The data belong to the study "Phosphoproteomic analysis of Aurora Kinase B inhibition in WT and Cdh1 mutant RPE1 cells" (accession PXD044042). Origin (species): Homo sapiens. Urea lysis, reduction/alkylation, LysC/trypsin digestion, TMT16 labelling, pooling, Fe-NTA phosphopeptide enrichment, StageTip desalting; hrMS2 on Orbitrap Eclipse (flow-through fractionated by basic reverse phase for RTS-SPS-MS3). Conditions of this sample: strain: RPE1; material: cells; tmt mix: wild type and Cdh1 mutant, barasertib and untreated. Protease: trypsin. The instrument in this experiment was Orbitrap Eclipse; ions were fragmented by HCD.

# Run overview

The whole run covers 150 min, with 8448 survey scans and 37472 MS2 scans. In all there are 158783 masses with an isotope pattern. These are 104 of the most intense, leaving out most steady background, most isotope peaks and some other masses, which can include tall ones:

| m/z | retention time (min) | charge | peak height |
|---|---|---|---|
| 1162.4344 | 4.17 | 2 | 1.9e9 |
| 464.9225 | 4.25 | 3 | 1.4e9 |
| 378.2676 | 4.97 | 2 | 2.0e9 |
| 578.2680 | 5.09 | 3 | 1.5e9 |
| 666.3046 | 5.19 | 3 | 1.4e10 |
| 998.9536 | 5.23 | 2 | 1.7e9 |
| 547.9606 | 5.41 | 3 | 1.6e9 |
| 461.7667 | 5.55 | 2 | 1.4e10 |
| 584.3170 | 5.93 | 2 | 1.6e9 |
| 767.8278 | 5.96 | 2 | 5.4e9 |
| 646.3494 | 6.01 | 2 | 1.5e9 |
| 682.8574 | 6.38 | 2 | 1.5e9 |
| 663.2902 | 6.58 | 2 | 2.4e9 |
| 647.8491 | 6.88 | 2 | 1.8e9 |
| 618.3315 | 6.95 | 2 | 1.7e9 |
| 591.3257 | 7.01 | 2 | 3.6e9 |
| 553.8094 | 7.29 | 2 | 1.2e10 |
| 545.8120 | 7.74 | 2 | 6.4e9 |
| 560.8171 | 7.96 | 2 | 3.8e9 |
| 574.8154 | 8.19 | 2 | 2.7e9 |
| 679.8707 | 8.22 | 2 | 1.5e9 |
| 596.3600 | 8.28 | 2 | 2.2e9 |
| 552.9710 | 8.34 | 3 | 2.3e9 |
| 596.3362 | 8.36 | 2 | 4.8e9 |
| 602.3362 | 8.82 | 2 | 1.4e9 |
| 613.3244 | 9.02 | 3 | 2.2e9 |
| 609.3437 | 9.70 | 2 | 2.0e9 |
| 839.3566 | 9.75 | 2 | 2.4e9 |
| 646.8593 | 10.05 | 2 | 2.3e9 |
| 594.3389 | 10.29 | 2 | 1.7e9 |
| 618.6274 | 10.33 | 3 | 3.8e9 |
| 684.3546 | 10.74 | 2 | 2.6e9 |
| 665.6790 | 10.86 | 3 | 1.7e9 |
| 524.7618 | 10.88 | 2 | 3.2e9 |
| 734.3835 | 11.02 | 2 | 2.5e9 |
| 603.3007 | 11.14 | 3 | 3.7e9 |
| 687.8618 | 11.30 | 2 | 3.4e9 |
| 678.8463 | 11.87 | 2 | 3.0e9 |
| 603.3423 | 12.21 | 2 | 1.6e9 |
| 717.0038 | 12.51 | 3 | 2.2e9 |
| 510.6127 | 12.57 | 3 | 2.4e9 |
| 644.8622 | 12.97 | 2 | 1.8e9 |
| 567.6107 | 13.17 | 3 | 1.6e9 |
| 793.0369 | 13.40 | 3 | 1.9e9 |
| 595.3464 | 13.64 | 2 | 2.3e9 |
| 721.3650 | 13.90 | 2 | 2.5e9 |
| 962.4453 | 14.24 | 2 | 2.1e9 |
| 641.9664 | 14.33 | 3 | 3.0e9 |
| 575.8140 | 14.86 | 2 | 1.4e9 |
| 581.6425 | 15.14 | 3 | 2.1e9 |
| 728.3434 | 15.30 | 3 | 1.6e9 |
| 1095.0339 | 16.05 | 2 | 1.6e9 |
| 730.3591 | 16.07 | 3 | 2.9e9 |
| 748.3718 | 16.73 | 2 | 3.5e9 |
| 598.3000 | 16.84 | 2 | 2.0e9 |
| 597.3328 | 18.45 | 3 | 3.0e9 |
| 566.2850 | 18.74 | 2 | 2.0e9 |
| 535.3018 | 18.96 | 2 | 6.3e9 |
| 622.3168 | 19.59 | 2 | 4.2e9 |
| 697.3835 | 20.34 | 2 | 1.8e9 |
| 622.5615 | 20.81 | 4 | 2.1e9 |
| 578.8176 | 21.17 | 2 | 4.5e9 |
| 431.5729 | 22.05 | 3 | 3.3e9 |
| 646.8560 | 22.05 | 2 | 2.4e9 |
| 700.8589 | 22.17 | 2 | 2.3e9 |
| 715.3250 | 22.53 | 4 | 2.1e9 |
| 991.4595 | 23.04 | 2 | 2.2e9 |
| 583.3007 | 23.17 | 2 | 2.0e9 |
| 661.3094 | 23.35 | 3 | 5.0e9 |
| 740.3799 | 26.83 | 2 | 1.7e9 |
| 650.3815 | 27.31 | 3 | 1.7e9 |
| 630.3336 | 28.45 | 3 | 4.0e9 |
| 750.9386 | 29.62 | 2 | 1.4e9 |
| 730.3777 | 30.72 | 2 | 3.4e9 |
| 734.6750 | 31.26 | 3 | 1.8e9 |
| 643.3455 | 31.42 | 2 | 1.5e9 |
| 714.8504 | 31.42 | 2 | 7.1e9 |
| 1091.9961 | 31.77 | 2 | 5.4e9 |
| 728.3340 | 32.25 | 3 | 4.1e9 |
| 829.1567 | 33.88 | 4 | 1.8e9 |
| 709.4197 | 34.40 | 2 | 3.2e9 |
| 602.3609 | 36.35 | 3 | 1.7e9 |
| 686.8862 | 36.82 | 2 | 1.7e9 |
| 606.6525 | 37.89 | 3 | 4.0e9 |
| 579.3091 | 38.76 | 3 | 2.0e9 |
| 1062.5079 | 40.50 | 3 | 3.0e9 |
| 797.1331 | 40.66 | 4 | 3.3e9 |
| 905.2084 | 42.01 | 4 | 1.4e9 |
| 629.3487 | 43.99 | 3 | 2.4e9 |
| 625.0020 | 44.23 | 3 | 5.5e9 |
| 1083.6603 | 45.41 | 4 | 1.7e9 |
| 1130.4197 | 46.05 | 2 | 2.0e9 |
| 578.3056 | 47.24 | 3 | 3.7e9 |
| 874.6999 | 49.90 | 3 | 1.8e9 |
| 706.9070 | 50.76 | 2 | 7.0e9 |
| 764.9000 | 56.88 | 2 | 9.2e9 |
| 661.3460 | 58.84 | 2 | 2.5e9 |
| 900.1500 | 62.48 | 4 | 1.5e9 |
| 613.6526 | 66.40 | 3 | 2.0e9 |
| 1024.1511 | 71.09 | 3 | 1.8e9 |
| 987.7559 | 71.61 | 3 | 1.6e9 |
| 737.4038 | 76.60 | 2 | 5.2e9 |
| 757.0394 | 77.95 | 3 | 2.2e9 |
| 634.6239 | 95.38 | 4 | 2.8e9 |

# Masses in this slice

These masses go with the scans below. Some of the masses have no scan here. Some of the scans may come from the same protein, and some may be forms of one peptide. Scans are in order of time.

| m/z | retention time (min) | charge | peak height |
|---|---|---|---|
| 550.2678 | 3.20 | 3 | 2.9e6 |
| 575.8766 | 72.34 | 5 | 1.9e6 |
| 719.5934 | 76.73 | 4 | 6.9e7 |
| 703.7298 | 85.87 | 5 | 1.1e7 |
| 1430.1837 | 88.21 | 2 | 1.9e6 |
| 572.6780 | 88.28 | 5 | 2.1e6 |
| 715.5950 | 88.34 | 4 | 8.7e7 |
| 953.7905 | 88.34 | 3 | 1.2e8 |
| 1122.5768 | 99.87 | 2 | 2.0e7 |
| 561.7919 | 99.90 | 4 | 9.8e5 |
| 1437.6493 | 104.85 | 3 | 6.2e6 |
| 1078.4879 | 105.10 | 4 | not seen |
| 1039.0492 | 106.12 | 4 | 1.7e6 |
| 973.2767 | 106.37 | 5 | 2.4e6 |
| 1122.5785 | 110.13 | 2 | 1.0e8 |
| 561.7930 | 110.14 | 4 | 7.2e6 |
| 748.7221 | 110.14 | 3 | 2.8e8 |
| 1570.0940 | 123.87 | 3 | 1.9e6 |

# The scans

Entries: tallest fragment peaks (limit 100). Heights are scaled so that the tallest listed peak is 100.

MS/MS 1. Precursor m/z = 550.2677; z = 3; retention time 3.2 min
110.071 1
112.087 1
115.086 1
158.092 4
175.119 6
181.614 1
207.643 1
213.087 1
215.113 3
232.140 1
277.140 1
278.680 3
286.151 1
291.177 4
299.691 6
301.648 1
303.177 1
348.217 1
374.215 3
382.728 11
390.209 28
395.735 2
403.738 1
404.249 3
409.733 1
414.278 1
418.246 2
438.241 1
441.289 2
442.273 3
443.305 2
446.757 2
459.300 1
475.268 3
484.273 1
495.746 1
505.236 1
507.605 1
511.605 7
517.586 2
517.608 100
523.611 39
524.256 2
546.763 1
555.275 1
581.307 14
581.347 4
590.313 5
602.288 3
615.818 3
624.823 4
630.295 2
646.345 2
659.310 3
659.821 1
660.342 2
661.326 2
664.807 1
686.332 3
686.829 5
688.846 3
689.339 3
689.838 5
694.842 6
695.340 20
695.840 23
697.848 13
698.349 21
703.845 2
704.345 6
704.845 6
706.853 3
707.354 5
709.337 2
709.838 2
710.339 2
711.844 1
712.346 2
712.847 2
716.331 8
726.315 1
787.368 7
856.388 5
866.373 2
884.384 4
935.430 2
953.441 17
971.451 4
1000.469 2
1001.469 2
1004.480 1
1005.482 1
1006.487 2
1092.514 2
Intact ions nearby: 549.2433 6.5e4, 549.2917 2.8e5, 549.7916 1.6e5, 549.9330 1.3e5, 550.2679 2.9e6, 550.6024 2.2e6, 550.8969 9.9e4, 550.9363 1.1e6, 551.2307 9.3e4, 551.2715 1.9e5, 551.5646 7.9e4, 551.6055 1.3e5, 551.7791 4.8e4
Peptide call: (tmtpro)-HRPS(ph)AGGPDSAGR 99%
Protein: 1-phosphatidylinositol 4,5-bisphosphate phosphodiesterase beta-3 (PLCB3, Q01970)
Interpreted peaks: 175.119 is y1 | 232.140 is y2 | 303.177 is y3 | 390.209 is y4 | 505.236 is y5 | 602.288 is y6 | 301.648 is y6(2+) | 659.310 is y7 | 716.331 is y8 | 787.368 is y9 | 442.273 is b1 | 299.691 is b2(2+) | 348.217 is b3(2+) | 495.746 is b6(2+) | 524.256 is b7(2+) | 630.295 is b9(2+) | 158.092 is y1-NH3 | 215.113 is y2-NH3 | 286.151 is y3-NH3 | 856.388 is y10-H3PO4 | 953.441 is y11-H3PO4 | 555.275 is y12-H3PO4(2+) | 581.347 is b2-NH3 | 291.177 is b2-NH3(2+) | 382.728 is b4-H3PO4(2+) | 418.246 is b5-H3PO4(2+) | 446.757 is b6-H3PO4(2+) | 475.268 is b7-H3PO4(2+) | 581.307 is b9-H3PO4(2+) | 624.823 is b10-H3PO4(2+) | 664.807 is b10-H2O(2+) | 660.342 is b11-H3PO4(2+) | 688.846 is b12-H3PO4(2+) | 414.278 is a1 | 517.608 is precursor-H3PO4(3+) | 213.087 is int. PD | 110.071 is Imm-H | 112.087 is Imm-R-NH3

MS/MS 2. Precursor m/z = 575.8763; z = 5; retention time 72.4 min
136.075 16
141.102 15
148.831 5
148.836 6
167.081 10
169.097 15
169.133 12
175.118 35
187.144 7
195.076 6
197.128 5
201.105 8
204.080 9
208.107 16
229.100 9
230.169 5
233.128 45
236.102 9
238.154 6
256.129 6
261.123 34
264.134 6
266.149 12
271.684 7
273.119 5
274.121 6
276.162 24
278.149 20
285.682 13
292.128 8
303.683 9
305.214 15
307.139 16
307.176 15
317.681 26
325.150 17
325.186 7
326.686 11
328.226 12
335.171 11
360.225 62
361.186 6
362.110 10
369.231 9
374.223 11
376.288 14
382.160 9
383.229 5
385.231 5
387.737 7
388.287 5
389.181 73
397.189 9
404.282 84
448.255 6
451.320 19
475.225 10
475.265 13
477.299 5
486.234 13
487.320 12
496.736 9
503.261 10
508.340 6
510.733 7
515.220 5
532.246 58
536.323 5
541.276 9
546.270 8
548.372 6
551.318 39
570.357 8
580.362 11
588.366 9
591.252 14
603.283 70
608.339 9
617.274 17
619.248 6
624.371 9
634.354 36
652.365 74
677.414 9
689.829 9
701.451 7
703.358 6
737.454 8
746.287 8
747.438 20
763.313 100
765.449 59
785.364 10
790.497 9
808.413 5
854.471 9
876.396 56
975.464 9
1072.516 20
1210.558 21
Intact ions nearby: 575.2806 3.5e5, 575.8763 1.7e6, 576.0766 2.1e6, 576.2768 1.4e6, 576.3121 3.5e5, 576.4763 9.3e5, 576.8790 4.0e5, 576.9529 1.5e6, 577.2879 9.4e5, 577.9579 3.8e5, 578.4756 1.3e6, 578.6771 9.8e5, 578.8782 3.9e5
Peptide call: (tmtpro)-VM(ox)TIPYQPMPASS(ph)PVIC(cam)AGGQDR 70%; or (tmtpro)-VM(ox)TIPYQPMPAS(ph)SPVIC(cam)AGGQDR 20%; or (tmtpro)-VM(ox)TIPY(ph)QPMPASSPVIC(cam)AGGQDR 10%
The peaks do not settle the modification site.
Protein: Poly(rC)-binding protein 1 (PCBP1, Q15365)
Interpreted peaks under the best match: 175.118 is y1 | 475.225 is y4 | 532.246 is y5 | 603.283 is y6 | 763.313 is y7 | 382.160 is y7(2+) | 876.396 is y8 | 975.464 is y9 | 1072.516 is y10 | 404.282 is b1 | 551.318 is b2 | 652.365 is b3 | 765.449 is b4 | 273.119 is y2-NH3 | 515.220 is y5-NH3 | 746.287 is y7-NH3 | 487.320 is b2-CH4SO | 588.366 is b3-CH4SO | 634.354 is b3-H2O | 701.451 is b4-CH4SO | 747.438 is b4-H2O | 376.288 is a1 | 624.371 is a3 | 737.454 is a4 | 141.102 is int. PA-CO | 169.097 is int. PA | 169.133 is int. PV-CO | 197.128 is int. PV | 201.105 is int. PM-CO | 229.100 is int. PM | 233.128 is int. PY-CO | 256.129 is int. PAS | 261.123 is int. PY | 264.134 is int. YQ-CO | 274.121 is int. IC(cam) | 292.128 is int. YQ | 389.181 is int. PYQ | 397.189 is int. PMPA | 486.234 is int. PYQP | 541.276 is int. PVIC(cam)A | 617.274 is int. PYQPM | 619.248 is int. PASS(ph)PV | 136.075 is Imm-Y | 305.214 is whole tag

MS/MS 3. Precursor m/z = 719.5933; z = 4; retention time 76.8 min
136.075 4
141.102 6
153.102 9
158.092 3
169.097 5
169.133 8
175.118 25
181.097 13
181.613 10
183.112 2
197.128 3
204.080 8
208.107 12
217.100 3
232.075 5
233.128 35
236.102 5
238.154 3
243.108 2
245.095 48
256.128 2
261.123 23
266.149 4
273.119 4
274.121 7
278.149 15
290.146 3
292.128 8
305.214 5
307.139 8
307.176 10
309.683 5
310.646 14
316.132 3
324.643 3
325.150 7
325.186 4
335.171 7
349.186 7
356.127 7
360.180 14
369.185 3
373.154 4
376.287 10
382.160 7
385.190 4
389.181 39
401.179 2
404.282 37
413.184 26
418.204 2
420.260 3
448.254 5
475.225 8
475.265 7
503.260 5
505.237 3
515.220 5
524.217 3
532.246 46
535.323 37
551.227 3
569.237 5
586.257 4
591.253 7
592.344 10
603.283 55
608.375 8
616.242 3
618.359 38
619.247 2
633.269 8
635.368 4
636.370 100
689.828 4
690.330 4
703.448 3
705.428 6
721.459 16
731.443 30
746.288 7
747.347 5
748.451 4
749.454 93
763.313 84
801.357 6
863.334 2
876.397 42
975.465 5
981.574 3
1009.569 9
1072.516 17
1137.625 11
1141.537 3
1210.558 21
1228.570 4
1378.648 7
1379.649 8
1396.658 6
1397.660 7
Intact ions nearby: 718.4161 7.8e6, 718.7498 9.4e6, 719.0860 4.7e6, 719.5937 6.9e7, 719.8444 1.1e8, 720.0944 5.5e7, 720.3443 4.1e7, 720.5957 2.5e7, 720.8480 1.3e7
Peptide call: (tmtpro)-VMTIPYQPM(ox)PASS(ph)PVIC(cam)AGGQDR 80%; or (tmtpro)-VMTIPYQPM(ox)PAS(ph)SPVIC(cam)AGGQDR 15%
The peaks do not settle the modification site.
Protein: Poly(rC)-binding protein 1 (PCBP1, Q15365)
Interpreted peaks under the best match: 175.118 is y1 | 290.146 is y2 | 418.204 is y3 | 475.225 is y4 | 532.246 is y5 | 603.283 is y6 | 763.313 is y7 | 382.160 is y7(2+) | 876.397 is y8 | 975.465 is y9 | 1072.516 is y10 | 404.282 is b1 | 535.323 is b2 | 636.370 is b3 | 749.454 is b4 | 1009.569 is b6 | 1137.625 is b7 | 158.092 is y1-NH3 | 273.119 is y2-NH3 | 401.179 is y3-NH3 | 515.220 is y5-NH3 | 586.257 is y6-NH3 | 746.288 is y7-NH3 | 373.154 is y7-H2O(2+) | 1141.537 is y11-H3PO4 | 1228.570 is y12-H3PO4 | 1396.658 is y14-H3PO4 | 618.359 is b3-H2O | 731.443 is b4-H2O | 376.287 is a1 | 608.375 is a3 | 721.459 is a4 | 981.574 is a6 | 141.102 is int. PA-CO | 169.097 is int. PA | 169.133 is int. PV-CO | 197.128 is int. PV | 204.080 is int. C(cam)A-CO | 217.100 is int. PM(ox)-CO | 232.075 is int. C(cam)A | 233.128 is int. PY-CO | 243.108 is int. GGQ | 245.095 is int. PM(ox) | 256.128 is int. PAS | 261.123 is int. PY | 274.121 is int. IC(cam) | 292.128 is int. YQ | 316.132 is int. M(ox)PA | 389.181 is int. PYQ | 413.184 is int. PM(ox)PA | 619.247 is int. PASS(ph)PV | 633.269 is int. PYQPM(ox) | 136.075 is Imm-Y | 305.214 is whole tag | 1397.660 is y14-H3PO4+i

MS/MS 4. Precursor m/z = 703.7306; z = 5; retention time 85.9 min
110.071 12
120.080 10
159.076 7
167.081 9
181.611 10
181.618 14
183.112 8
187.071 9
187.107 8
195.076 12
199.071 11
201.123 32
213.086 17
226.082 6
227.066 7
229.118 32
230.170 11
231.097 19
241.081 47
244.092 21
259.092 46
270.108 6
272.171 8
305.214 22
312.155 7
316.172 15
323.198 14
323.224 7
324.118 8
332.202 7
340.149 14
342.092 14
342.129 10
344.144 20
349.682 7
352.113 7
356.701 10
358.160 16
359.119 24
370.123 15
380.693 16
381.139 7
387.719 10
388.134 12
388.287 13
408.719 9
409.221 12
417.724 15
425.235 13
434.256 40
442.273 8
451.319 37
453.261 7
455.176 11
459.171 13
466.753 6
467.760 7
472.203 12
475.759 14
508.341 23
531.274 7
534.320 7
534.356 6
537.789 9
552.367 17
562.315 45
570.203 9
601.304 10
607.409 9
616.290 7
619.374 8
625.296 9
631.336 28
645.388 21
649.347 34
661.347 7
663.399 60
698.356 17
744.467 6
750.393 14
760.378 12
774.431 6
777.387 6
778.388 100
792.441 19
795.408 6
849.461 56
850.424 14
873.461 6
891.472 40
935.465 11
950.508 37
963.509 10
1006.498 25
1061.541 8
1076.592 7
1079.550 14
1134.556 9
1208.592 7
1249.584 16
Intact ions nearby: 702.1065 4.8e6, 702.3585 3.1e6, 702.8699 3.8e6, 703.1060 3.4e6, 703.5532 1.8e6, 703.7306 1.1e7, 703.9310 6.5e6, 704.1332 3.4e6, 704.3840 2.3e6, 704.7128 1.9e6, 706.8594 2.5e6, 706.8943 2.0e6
Peptide call: (tmtpro)-EQSELDQDLDDVEEVEEEETGEE(-h2o)TK(tmtpro) 75%; or (tmtpro)-EQSELDQDLDDVEEVEEEETGEET(-h2o)K(tmtpro) 15%
The peaks do not settle the modification site.
Protein: Nucleosome assembly protein 1-like 1 (NAP1L1, P55209)
Interpreted peaks under the best match: 451.319 is y1 | 552.367 is y2 | 663.399 is y3 | 332.202 is y3(2+) | 792.441 is y4 | 849.461 is y5 | 425.235 is y5(2+) | 950.508 is y6 | 475.759 is y6(2+) | 1079.550 is y7 | 1208.592 is y8 | 434.256 is b1 | 562.315 is b2 | 649.347 is b3 | 778.388 is b4 | 891.472 is b5 | 1006.498 is b6 | 1134.556 is b7 | 1249.584 is b8 | 534.356 is y2-H2O | 645.388 is y3-H2O | 323.198 is y3-H2O(2+) | 774.431 is y4-H2O | 387.719 is y4-H2O(2+) | 466.753 is y6-H2O(2+) | 1061.541 is y7-H2O | 531.274 is y7-H2O(2+) | 631.336 is b3-H2O | 760.378 is b4-H2O | 873.461 is b5-H2O | 534.320 is a2 | 750.393 is a4 | 159.076 is int. TG | 187.071 is int. GE | 195.076 is int. E(-h2o)T-H2O | 201.123 is int. LD-CO | 213.086 is int. E(-h2o)T | 229.118 is int. LD | 231.097 is int. ET | 241.081 is int. EE(-h2o) | 244.092 is int. DQ | 259.092 is int. EE | 324.118 is int. EE(-h2o)T-H2O | 340.149 is int. ELD-H2O | 342.129 is int. EE(-h2o)T | 344.144 is int. DLD | 358.160 is int. ELD | 359.119 is int. DQD | 370.123 is int. EEE-H2O | 388.134 is int. EEE | 459.171 is int. DLDD | 472.203 is int. LDQD | 305.214 is whole tag

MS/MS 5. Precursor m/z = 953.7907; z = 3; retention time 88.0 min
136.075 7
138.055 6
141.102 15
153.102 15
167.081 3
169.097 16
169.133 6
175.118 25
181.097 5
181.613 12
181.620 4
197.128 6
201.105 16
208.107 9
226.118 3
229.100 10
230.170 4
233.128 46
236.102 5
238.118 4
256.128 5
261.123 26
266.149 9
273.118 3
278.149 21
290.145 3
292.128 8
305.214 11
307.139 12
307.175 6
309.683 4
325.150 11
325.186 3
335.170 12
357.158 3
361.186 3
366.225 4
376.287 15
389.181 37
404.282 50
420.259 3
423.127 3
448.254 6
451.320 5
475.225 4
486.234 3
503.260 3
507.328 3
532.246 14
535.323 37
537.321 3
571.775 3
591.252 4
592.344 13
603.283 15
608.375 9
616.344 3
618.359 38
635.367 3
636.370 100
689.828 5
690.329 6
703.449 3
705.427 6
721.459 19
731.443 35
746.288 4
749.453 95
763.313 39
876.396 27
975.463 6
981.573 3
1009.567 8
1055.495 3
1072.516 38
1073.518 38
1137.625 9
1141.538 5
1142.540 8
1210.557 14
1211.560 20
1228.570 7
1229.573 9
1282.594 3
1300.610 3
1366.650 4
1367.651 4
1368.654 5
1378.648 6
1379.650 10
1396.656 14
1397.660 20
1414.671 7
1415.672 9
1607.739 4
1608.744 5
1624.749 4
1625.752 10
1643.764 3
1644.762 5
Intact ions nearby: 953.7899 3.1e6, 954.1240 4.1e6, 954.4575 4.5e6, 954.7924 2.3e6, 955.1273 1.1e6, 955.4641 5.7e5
Peptide call: (tmtpro)-VMTIPYQPMPASS(ph)PVIC(cam)AGGQDR 90%; or (tmtpro)-VMTIPYQPMPAS(ph)SPVIC(cam)AGGQDR 5%
The peaks do not settle the modification site.
Protein: Poly(rC)-binding protein 1 (PCBP1, Q15365)
Interpreted peaks under the best match: 175.118 is y1 | 290.145 is y2 | 475.225 is y4 | 238.118 is y4(2+) | 532.246 is y5 | 603.283 is y6 | 763.313 is y7 | 876.396 is y8 | 975.463 is y9 | 1072.516 is y10 | 404.282 is b1 | 535.323 is b2 | 636.370 is b3 | 749.453 is b4 | 1009.567 is b6 | 1137.625 is b7 | 273.118 is y2-NH3 | 746.288 is y7-NH3 | 1055.495 is y10-NH3 | 1141.538 is y11-H3PO4 | 1228.570 is y12-H3PO4 | 1396.656 is y14-H3PO4 | 1624.749 is y16-H3PO4 | 618.359 is b3-H2O | 731.443 is b4-H2O | 376.287 is a1 | 507.328 is a2 | 608.375 is a3 | 721.459 is a4 | 981.573 is a6 | 141.102 is int. PA-CO | 169.097 is int. PA | 169.133 is int. PV-CO | 197.128 is int. PV | 201.105 is int. PM-CO | 226.118 is int. QP | 229.100 is int. PM | 233.128 is int. PY-CO | 256.128 is int. PAS | 261.123 is int. PY | 292.128 is int. YQ | 357.158 is int. QPM | 389.181 is int. PYQ | 423.127 is int. PASS(ph) | 486.234 is int. PYQP | 136.075 is Imm-Y | 305.214 is whole tag | 1073.518 is y10+i | 1229.573 is y12-H3PO4+i | 1397.660 is y14-H3PO4+i

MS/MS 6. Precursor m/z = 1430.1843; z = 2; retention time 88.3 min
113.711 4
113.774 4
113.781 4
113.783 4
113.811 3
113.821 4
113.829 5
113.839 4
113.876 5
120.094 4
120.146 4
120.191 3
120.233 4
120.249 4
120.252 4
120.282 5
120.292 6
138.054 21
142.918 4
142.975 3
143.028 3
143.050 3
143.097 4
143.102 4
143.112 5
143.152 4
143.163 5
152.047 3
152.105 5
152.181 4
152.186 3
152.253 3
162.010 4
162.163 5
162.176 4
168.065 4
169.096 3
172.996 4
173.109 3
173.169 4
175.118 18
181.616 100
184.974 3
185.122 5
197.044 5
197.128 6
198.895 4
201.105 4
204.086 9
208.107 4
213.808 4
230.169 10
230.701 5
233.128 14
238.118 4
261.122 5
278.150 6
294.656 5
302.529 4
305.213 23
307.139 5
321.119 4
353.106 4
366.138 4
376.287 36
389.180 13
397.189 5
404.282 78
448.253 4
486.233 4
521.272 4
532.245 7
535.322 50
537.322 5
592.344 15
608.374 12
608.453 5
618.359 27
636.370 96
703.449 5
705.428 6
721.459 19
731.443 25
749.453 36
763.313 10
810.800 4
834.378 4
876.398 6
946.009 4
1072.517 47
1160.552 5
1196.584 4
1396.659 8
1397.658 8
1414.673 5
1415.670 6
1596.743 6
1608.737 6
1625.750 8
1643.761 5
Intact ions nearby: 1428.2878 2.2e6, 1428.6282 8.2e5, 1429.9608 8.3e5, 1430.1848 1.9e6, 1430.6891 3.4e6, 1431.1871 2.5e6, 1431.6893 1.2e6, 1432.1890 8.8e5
The same neutral mass as scan 5, at another charge and at about the same time. A modification may sit on another residue here, which would move the fragments between the two sites. The peaks in common include scan 5's b2, b3, b4, y1, y5, y7, y8 and y10.
Peptide call: (tmtpro)-VMTIPY(ph)QPMPASSPVIC(cam)AGGQDR 55%; or (tmtpro)-VMTIPYQPMPASS(ph)PVIC(cam)AGGQDR 30%; or another sequence or form 15%
The peaks do not settle the modification site.
Protein: Poly(rC)-binding protein 1 (PCBP1, Q15365)
Interpreted peaks under the best match: 175.118 is y1 | 532.245 is y5 | 763.313 is y7 | 876.398 is y8 | 1072.517 is y10 | 1414.673 is y14 | 404.282 is b1 | 535.322 is b2 | 636.370 is b3 | 749.453 is b4 | 1396.659 is y14-H2O | 1625.750 is y16-NH3 | 618.359 is b3-H2O | 731.443 is b4-H2O | 1596.743 is b11-NH3 | 376.287 is a1 | 608.374 is a3 | 721.459 is a4 | 169.096 is int. PA | 197.128 is int. PV | 397.189 is int. PMPA | 305.213 is whole tag | 1397.658 is y14-H2O+i | 1415.670 is y14+i

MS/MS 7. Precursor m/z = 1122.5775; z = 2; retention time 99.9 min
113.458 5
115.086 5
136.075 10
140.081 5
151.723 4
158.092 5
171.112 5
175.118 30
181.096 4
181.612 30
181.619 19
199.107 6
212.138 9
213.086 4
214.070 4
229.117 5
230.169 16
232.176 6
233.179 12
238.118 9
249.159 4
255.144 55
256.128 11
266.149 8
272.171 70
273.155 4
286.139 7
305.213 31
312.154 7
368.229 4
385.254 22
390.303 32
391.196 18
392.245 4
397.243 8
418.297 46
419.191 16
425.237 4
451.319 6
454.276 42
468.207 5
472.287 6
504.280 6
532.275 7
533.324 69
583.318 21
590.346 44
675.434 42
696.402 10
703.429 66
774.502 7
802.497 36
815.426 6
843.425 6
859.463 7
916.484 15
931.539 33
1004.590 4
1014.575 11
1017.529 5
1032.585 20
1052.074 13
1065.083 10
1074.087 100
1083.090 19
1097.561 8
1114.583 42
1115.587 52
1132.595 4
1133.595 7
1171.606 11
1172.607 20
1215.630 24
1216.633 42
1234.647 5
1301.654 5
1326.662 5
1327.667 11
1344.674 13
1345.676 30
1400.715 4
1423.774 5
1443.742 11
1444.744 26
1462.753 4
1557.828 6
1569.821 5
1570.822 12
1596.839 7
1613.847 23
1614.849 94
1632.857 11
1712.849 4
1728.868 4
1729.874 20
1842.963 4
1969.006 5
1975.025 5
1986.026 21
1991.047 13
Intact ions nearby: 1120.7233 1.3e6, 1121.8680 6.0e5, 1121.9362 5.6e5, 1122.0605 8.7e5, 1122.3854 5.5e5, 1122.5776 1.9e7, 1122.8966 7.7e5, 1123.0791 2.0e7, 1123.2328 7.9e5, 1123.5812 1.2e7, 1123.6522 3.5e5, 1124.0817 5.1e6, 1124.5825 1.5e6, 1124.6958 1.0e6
Peptide call: (tmtpro)-LDGLVETPTGYIES(ph)LPR 99%
Protein: Nucleosome assembly protein 1-like 1 (NAP1L1, P55209)
Interpreted peaks: 175.118 is y1 | 272.171 is y2 | 385.254 is y3 | 418.297 is b1 | 533.324 is b2 | 590.346 is b3 | 703.429 is b4 | 802.497 is b5 | 931.539 is b6 | 1032.585 is b7 | 158.092 is y1-NH3 | 255.144 is y2-NH3 | 368.229 is y3-NH3 | 454.276 is y4-H3PO4 | 583.318 is y5-H3PO4 | 696.402 is y6-H3PO4 | 859.463 is y7-H3PO4 | 916.484 is y8-H3PO4 | 1017.529 is y9-H3PO4 | 1114.583 is y10-H3PO4 | 1215.630 is y11-H3PO4 | 1344.674 is y12-H3PO4 | 1443.742 is y13-H3PO4 | 1613.847 is y15-H3PO4 | 1728.868 is y16-H3PO4 | 1014.575 is b7-H2O | 390.303 is a1 | 675.434 is a4 | 774.502 is a5 | 1004.590 is a7 | 171.112 is int. GL | 181.096 is int. TP-H2O | 199.107 is int. TP | 229.117 is int. VE | 238.118 is int. PTG-H2O | 256.128 is int. PTG | 286.139 is int. DGL | 419.191 is int. PTGY | 532.275 is int. PTGYI | 136.075 is Imm-Y | 305.213 is whole tag | 1115.587 is y10-H3PO4+i

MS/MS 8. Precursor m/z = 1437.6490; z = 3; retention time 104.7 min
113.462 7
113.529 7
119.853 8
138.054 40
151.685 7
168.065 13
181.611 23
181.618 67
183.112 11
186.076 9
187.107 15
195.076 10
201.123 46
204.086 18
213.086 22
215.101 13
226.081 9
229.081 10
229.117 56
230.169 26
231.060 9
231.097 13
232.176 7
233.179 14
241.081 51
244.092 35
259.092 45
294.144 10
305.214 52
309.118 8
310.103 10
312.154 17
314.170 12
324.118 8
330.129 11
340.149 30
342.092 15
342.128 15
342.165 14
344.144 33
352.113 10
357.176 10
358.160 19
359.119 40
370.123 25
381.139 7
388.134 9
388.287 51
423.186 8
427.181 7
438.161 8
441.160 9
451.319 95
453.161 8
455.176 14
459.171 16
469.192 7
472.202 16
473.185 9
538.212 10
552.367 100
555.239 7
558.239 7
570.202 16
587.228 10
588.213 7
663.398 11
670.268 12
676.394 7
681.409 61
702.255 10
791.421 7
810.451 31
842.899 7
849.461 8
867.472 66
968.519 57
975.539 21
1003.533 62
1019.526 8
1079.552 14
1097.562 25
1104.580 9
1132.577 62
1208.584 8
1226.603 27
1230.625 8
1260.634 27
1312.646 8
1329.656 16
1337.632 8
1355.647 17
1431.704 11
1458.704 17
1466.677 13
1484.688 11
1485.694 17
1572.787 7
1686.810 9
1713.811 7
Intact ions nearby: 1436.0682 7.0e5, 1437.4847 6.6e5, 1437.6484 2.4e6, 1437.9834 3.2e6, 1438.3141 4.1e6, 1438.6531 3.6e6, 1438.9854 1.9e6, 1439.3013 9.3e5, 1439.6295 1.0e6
Peptide call: (ac)-ADIDNK(tmtpro)EQS(ph)ELDQDLDDVEEVEEEETGEETK(tmtpro) 99%
Protein: Nucleosome assembly protein 1-like 1 (NAP1L1, P55209)
Interpreted peaks: 451.319 is y1 | 552.367 is y2 | 681.409 is y3 | 810.451 is y4 | 867.472 is y5 | 968.519 is y6 | 1097.562 is y7 | 1226.603 is y8 | 1355.647 is y9 | 1484.688 is y10 | 229.081 is b2 | 342.165 is b3 | 1003.533 is b6 | 1132.577 is b7 | 1260.634 is b8 | 663.398 is y3-H2O | 849.461 is y5-H2O | 1079.552 is y7-H2O | 1208.584 is y8-H2O | 1337.632 is y9-H2O | 1466.677 is y10-H2O | 1329.656 is b9-H3PO4 | 1458.704 is b10-H3PO4 | 1686.810 is b12-H3PO4 | 314.170 is a3 | 975.539 is a6 | 1104.580 is a7 | 330.129 is int. DDV | 340.149 is int. ELD-H2O | 344.144 is int. DID | 357.176 is int. LDQ | 358.160 is int. ELD | 359.119 is int. DQD | 370.123 is int. EEE-H2O | 388.134 is int. EEE | 459.171 is int. DLDD | 472.202 is int. LDQD | 473.185 is int. DVEE | 676.394 is int. NK(tmtpro)E | 791.421 is int. DNK(tmtpro)E | 305.214 is whole tag | 1485.694 is y10+i

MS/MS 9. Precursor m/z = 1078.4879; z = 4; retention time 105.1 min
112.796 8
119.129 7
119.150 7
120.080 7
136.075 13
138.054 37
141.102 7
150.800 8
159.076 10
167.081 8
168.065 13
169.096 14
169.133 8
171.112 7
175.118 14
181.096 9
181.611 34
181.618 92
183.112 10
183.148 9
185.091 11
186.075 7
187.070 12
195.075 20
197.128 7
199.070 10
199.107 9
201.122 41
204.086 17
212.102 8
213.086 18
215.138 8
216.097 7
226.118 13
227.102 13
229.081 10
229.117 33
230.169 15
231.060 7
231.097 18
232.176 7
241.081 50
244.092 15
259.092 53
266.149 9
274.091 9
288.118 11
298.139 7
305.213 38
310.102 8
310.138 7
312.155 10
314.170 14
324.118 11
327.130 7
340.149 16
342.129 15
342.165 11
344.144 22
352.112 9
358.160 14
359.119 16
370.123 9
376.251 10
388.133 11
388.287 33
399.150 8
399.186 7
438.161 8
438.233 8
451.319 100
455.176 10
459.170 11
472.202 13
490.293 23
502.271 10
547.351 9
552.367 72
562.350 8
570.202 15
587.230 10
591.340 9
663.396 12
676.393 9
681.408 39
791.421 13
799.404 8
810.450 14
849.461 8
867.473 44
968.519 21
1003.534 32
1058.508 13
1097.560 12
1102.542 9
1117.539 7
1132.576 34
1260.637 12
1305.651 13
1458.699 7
Same neutral mass as scan 8, in a different charge state and at about the same time. Shared peaks include that scan's b8, y1, y2, y3, y4, y5, y6 and y7.
Peptide call: (ac)-ADIDNK(tmtpro)EQS(ph)ELDQDLDDVEEVEEEETGEETK(tmtpro) 90%
Protein: Nucleosome assembly protein 1-like 1 (NAP1L1, P55209)
Interpreted peaks: 451.319 is y1 | 552.367 is y2 | 681.408 is y3 | 810.450 is y4 | 867.473 is y5 | 968.519 is y6 | 1097.560 is y7 | 229.081 is b2 | 342.165 is b3 | 1003.534 is b6 | 502.271 is b6(2+) | 1132.576 is b7 | 1260.637 is b8 | 663.396 is y3-H2O | 849.461 is y5-H2O | 1458.699 is b10-H3PO4 | 314.170 is a3 | 288.118 is int. ETG | 340.149 is int. ELD-H2O | 344.144 is int. DID | 358.160 is int. ELD | 359.119 is int. DQD | 370.123 is int. EEE-H2O | 388.133 is int. EEE | 459.170 is int. DLDD | 472.202 is int. LDQD | 676.393 is int. NK(tmtpro)E | 791.421 is int. DNK(tmtpro)E | 305.213 is whole tag

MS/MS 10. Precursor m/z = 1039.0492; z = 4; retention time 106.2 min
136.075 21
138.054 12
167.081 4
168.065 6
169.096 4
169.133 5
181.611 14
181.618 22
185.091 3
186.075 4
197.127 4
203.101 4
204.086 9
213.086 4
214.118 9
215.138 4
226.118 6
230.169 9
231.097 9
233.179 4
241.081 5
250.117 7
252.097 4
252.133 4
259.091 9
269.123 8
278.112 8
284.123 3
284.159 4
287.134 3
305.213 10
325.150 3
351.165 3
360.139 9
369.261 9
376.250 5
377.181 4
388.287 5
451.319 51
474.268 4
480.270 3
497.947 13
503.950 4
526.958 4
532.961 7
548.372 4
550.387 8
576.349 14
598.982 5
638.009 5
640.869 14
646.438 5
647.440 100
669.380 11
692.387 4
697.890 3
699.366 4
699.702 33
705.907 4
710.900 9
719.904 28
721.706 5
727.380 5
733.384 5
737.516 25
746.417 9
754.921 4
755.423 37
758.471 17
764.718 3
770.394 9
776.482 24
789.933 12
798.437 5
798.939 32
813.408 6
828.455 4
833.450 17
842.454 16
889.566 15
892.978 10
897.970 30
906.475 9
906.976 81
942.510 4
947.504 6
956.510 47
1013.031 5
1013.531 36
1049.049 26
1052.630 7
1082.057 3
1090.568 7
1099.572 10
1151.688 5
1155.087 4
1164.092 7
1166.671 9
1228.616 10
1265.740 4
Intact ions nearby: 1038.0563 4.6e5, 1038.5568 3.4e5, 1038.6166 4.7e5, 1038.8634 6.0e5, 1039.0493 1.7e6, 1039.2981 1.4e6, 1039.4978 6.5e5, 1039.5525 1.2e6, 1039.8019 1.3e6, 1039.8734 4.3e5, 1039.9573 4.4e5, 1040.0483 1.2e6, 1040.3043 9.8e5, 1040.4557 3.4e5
Peptide call: (tmtpro)-K(tmtpro)PTTDEGTASSEVNATEEMSTLVNYIEPVK(tmtpro) 99%
Protein: 1-phosphatidylinositol 4,5-bisphosphate phosphodiesterase beta-3 (PLCB3, Q01970)
Interpreted peaks: 451.319 is y1 | 550.387 is y2 | 647.440 is y3 | 776.482 is y4 | 889.566 is y5 | 1052.630 is y6 | 1166.671 is y7 | 1265.740 is y8 | 737.516 is b1 | 369.261 is b1(2+) | 1151.688 is b5 | 576.349 is b5(2+) | 640.869 is b6(2+) | 669.380 is b7(2+) | 719.904 is b8(2+) | 755.423 is b9(2+) | 798.939 is b10(2+) | 842.454 is b11(2+) | 906.976 is b12(2+) | 956.510 is b13(2+) | 1013.531 is b14(2+) | 1049.049 is b15(2+) | 1099.572 is b16(2+) | 1164.092 is b17(2+) | 1228.616 is b18(2+) | 758.471 is y4-H2O | 710.900 is b8-H2O(2+) | 746.417 is b9-H2O(2+) | 789.933 is b10-H2O(2+) | 833.450 is b11-H2O(2+) | 897.970 is b12-H2O(2+) | 947.504 is b13-H2O(2+) | 1090.568 is b16-H2O(2+) | 1155.087 is b17-H2O(2+) | 169.133 is int. PV-CO | 185.091 is int. TT-H2O | 197.127 is int. PV | 203.101 is int. TT | 213.086 is int. TE-H2O | 214.118 is int. VN | 215.138 is int. TL | 231.097 is int. TE | 241.081 is int. EE-H2O | 250.117 is int. NY-CO | 259.091 is int. EE | 269.123 is int. NAT-H2O | 278.112 is int. NY | 287.134 is int. NAT | 360.139 is int. TEE | 377.181 is int. VNY | 136.075 is Imm-Y | 305.213 is whole tag

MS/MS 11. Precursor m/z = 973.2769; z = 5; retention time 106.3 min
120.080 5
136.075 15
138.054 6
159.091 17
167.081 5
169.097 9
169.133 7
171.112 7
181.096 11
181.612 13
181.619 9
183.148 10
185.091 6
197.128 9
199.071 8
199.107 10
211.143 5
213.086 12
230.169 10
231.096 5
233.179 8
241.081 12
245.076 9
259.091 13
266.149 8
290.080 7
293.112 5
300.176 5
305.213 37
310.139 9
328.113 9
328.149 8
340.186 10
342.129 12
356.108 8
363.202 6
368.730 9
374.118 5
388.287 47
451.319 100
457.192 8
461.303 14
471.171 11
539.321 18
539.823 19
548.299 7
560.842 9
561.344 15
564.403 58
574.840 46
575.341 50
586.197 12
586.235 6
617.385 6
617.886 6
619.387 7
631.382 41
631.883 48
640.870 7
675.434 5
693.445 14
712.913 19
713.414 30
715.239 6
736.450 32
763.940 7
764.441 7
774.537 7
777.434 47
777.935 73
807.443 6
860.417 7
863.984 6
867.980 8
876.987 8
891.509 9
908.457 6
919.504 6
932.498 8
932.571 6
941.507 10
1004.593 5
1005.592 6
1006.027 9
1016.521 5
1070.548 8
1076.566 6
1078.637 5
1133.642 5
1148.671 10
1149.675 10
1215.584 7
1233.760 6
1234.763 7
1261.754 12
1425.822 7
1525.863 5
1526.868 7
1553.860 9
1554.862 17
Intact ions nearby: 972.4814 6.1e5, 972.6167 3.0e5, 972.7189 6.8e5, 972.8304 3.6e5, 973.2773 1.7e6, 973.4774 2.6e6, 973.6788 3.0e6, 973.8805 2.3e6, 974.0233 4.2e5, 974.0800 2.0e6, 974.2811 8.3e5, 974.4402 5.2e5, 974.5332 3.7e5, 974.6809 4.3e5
Peptide call: (tmtpro)-RFEIINAIYEPTEEEC(cam)EWK(tmtpro)PDEEDEIS(ph)EELK(tmtpro) 90%
Protein: Nucleosome assembly protein 1-like 1 (NAP1L1, P55209)
Interpreted peaks: 451.319 is y1 | 564.403 is y2 | 693.445 is y3 | 539.321 is b6(2+) | 1148.671 is b7 | 574.840 is b7(2+) | 1261.754 is b8 | 631.382 is b8(2+) | 712.913 is b9(2+) | 1553.860 is b10 | 777.434 is b10(2+) | 675.434 is y3-H2O | 891.509 is y5-H3PO4 | 1004.593 is y6-H3PO4 | 1133.642 is y7-H3PO4 | 932.498 is b13-NH3(2+) | 1233.760 is a8 | 1525.863 is a10 | 310.139 is int. EPT-H2O | 328.149 is int. EPT | 342.129 is int. PDE | 356.108 is int. DEE-H2O | 374.118 is int. DEE | 457.192 is int. EPTE | 471.171 is int. PDEE | 586.197 is int. PDEED | 586.235 is int. PTEEE | 715.239 is int. PDEEDE | 908.457 is int. C(cam)EWK(tmtpro) | 120.080 is Imm-F | 136.075 is Imm-Y | 159.091 is Imm-W | 305.213 is whole tag | 539.823 is b6(2+)+i | 575.341 is b7(2+)+i | 631.883 is b8(2+)+i | 713.414 is b9(2+)+i | 777.935 is b10(2+)+i | 1005.592 is y6-H3PO4+i | 1149.675 is b7+i | 1234.763 is a8+i | 1526.868 is a10+i | 1554.862 is b10+i

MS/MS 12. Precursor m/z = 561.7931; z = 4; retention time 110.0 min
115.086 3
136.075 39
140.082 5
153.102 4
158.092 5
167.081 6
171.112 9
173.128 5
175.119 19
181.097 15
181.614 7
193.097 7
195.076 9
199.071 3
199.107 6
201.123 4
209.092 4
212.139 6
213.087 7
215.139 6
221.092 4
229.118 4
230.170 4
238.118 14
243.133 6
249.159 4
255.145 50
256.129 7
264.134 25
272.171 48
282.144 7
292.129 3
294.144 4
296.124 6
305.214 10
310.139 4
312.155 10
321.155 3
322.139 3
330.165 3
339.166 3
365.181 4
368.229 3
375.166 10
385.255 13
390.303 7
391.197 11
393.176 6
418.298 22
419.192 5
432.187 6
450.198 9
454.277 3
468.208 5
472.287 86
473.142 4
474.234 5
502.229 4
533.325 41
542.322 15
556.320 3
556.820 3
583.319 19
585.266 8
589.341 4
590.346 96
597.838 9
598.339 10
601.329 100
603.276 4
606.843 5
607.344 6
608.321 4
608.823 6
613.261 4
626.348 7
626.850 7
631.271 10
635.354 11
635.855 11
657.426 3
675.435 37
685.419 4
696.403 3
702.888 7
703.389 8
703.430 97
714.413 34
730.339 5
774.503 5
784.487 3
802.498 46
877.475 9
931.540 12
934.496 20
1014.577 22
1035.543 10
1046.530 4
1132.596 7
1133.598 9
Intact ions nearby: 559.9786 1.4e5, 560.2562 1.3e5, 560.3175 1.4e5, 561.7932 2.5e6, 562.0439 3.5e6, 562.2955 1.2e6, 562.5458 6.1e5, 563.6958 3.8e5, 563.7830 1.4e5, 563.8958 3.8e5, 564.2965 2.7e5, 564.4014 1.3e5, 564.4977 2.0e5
The same neutral mass as scan 7, in a different charge state, but 10 min later. A modification may sit on another residue here, which would move the fragments between the two sites. Shared peaks include scan 7's b2, b3, b4, b5, b6, y1, y2 and y3.
Peptide call: (tmtpro)-LDGLVET(ph)PTGYIESLPR 99%
Protein: Nucleosome assembly protein 1-like 1 (NAP1L1, P55209)
Interpreted peaks: 175.119 is y1 | 272.171 is y2 | 385.255 is y3 | 472.287 is y4 | 601.329 is y5 | 714.413 is y6 | 877.475 is y7 | 934.496 is y8 | 1035.543 is y9 | 1132.596 is y10 | 418.298 is b1 | 533.325 is b2 | 590.346 is b3 | 703.430 is b4 | 802.498 is b5 | 931.540 is b6 | 158.092 is y1-NH3 | 255.145 is y2-NH3 | 368.229 is y3-NH3 | 454.277 is y4-H2O | 583.319 is y5-H2O | 696.403 is y6-H2O | 608.321 is y11-H3PO4(2+) | 685.419 is b4-H2O | 784.487 is b5-H2O | 1014.577 is b7-H3PO4 | 390.303 is a1 | 675.435 is a4 | 774.503 is a5 | 171.112 is int. GL | 173.128 is int. SL-CO | 181.097 is int. PT-H2O | 193.097 is int. GY-CO | 199.107 is int. PT | 201.123 is int. SL | 215.139 is int. IE-CO | 221.092 is int. GY | 229.118 is int. VE | 238.118 is int. PTG-H2O | 243.133 is int. IE | 256.129 is int. PTG | 312.155 is int. IES-H2O | 322.139 is int. TGY | 330.165 is int. IES | 419.192 is int. PTGY | 136.075 is Imm-Y | 305.214 is whole tag | 1133.598 is y10+i

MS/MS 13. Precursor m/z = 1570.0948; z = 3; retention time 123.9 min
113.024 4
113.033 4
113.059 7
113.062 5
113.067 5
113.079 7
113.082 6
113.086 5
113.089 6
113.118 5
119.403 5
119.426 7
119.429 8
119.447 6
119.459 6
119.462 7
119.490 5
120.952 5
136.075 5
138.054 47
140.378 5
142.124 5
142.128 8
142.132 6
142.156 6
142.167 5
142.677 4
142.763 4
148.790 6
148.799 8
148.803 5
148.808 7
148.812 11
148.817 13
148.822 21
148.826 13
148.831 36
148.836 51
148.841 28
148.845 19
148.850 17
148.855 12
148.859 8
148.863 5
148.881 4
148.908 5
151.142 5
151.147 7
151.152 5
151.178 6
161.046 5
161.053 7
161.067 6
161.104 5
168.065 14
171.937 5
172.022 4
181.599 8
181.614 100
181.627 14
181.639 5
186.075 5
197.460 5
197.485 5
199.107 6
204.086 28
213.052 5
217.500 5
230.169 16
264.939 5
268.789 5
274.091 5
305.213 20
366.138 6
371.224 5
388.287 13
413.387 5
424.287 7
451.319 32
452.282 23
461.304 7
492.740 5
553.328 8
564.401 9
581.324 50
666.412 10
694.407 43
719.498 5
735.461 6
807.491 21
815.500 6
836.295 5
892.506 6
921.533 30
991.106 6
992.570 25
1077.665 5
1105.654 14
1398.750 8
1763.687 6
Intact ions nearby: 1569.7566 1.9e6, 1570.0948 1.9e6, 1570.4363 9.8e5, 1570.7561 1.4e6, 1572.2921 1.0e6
Peptide call: (tmtpro)-FEIINAIYEPTEEEC(cam)EWK(tmtpro)PDEEDEIS(ph)EELK(tmtpro) at M+2 75%; or (tmtpro)-FEIINAIY(ph)EPTEEEC(cam)EWK(tmtpro)PDEEDEISEELK(tmtpro) at M+2 10%; or (tmtpro)-FEIINAIYEPT(ph)EEEC(cam)EWK(tmtpro)PDEEDEISEELK(tmtpro) at M+2 5%
The peaks do not settle the modification site.
Protein: Nucleosome assembly protein 1-like 1 (NAP1L1, P55209)
Interpreted peaks under the best match: 451.319 is y1 | 564.401 is y2 | 452.282 is b1 | 581.324 is b2 | 694.407 is b3 | 807.491 is b4 | 921.533 is b5 | 992.570 is b6 | 1105.654 is b7 | 424.287 is a1 | 553.328 is a2 | 666.412 is a3 | 1077.665 is a7 | 136.075 is Imm-Y | 305.213 is whole tag

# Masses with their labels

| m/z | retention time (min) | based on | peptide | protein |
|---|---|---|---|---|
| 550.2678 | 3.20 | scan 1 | (tmtpro)-HRPS(ph)AGGPDSAGR | PLCB3 |
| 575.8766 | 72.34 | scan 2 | (tmtpro)-VM(ox)TIPYQPMPASS(ph)PVIC(cam)AGGQDR (site uncertain) | PCBP1 |
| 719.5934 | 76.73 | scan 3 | (tmtpro)-VMTIPYQPM(ox)PASS(ph)PVIC(cam)AGGQDR (site uncertain) | PCBP1 |
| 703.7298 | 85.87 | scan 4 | (tmtpro)-EQSELDQDLDDVEEVEEEETGEE(-h2o)TK(tmtpro) (site uncertain) | NAP1L1 |
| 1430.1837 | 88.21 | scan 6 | (tmtpro)-VMTIPY(ph)QPMPASSPVIC(cam)AGGQDR (site uncertain) | PCBP1 |
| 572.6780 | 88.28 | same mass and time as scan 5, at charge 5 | (tmtpro)-VMTIPYQPMPASS(ph)PVIC(cam)AGGQDR (site uncertain) | PCBP1 |
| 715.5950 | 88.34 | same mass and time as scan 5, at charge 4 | (tmtpro)-VMTIPYQPMPASS(ph)PVIC(cam)AGGQDR (site uncertain) | PCBP1 |
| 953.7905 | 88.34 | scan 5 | (tmtpro)-VMTIPYQPMPASS(ph)PVIC(cam)AGGQDR (site uncertain) | PCBP1 |
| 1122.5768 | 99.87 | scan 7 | (tmtpro)-LDGLVETPTGYIES(ph)LPR | NAP1L1 |
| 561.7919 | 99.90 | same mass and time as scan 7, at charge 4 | (tmtpro)-LDGLVETPTGYIES(ph)LPR | NAP1L1 |
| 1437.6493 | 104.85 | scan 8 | (ac)-ADIDNK(tmtpro)EQS(ph)ELDQDLDDVEEVEEEETGEETK(tmtpro) | NAP1L1 |
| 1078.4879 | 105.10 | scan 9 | (ac)-ADIDNK(tmtpro)EQS(ph)ELDQDLDDVEEVEEEETGEETK(tmtpro) | NAP1L1 |
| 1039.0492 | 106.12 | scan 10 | (tmtpro)-K(tmtpro)PTTDEGTASSEVNATEEMSTLVNYIEPVK(tmtpro) | PLCB3 |
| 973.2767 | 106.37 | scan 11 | (tmtpro)-RFEIINAIYEPTEEEC(cam)EWK(tmtpro)PDEEDEIS(ph)EELK(tmtpro) | NAP1L1 |
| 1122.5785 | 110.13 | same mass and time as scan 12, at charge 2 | (tmtpro)-LDGLVET(ph)PTGYIESLPR | NAP1L1 |
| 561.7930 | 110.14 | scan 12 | (tmtpro)-LDGLVET(ph)PTGYIESLPR | NAP1L1 |
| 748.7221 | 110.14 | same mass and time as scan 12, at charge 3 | (tmtpro)-LDGLVET(ph)PTGYIESLPR | NAP1L1 |
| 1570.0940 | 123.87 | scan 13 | (tmtpro)-FEIINAIYEPTEEEC(cam)EWK(tmtpro)PDEEDEIS(ph)EELK(tmtpro) at M+2 (site uncertain) | NAP1L1 |

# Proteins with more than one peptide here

- Scans 1 and 10: 2 peptides of 1-phosphatidylinositol 4,5-bisphosphate phosphodiesterase beta-3 (PLCB3, Q01970). These scans cover residues 471-483 and 572-601 of its 1234 residues.
- Scans 4, 7, 8, 9, 11, 12 and 13: 5 peptides of Nucleosome assembly protein 1-like 1 (NAP1L1, P55209). These scans cover residues 2-32, 56-72 and 117-147 of its 391 residues.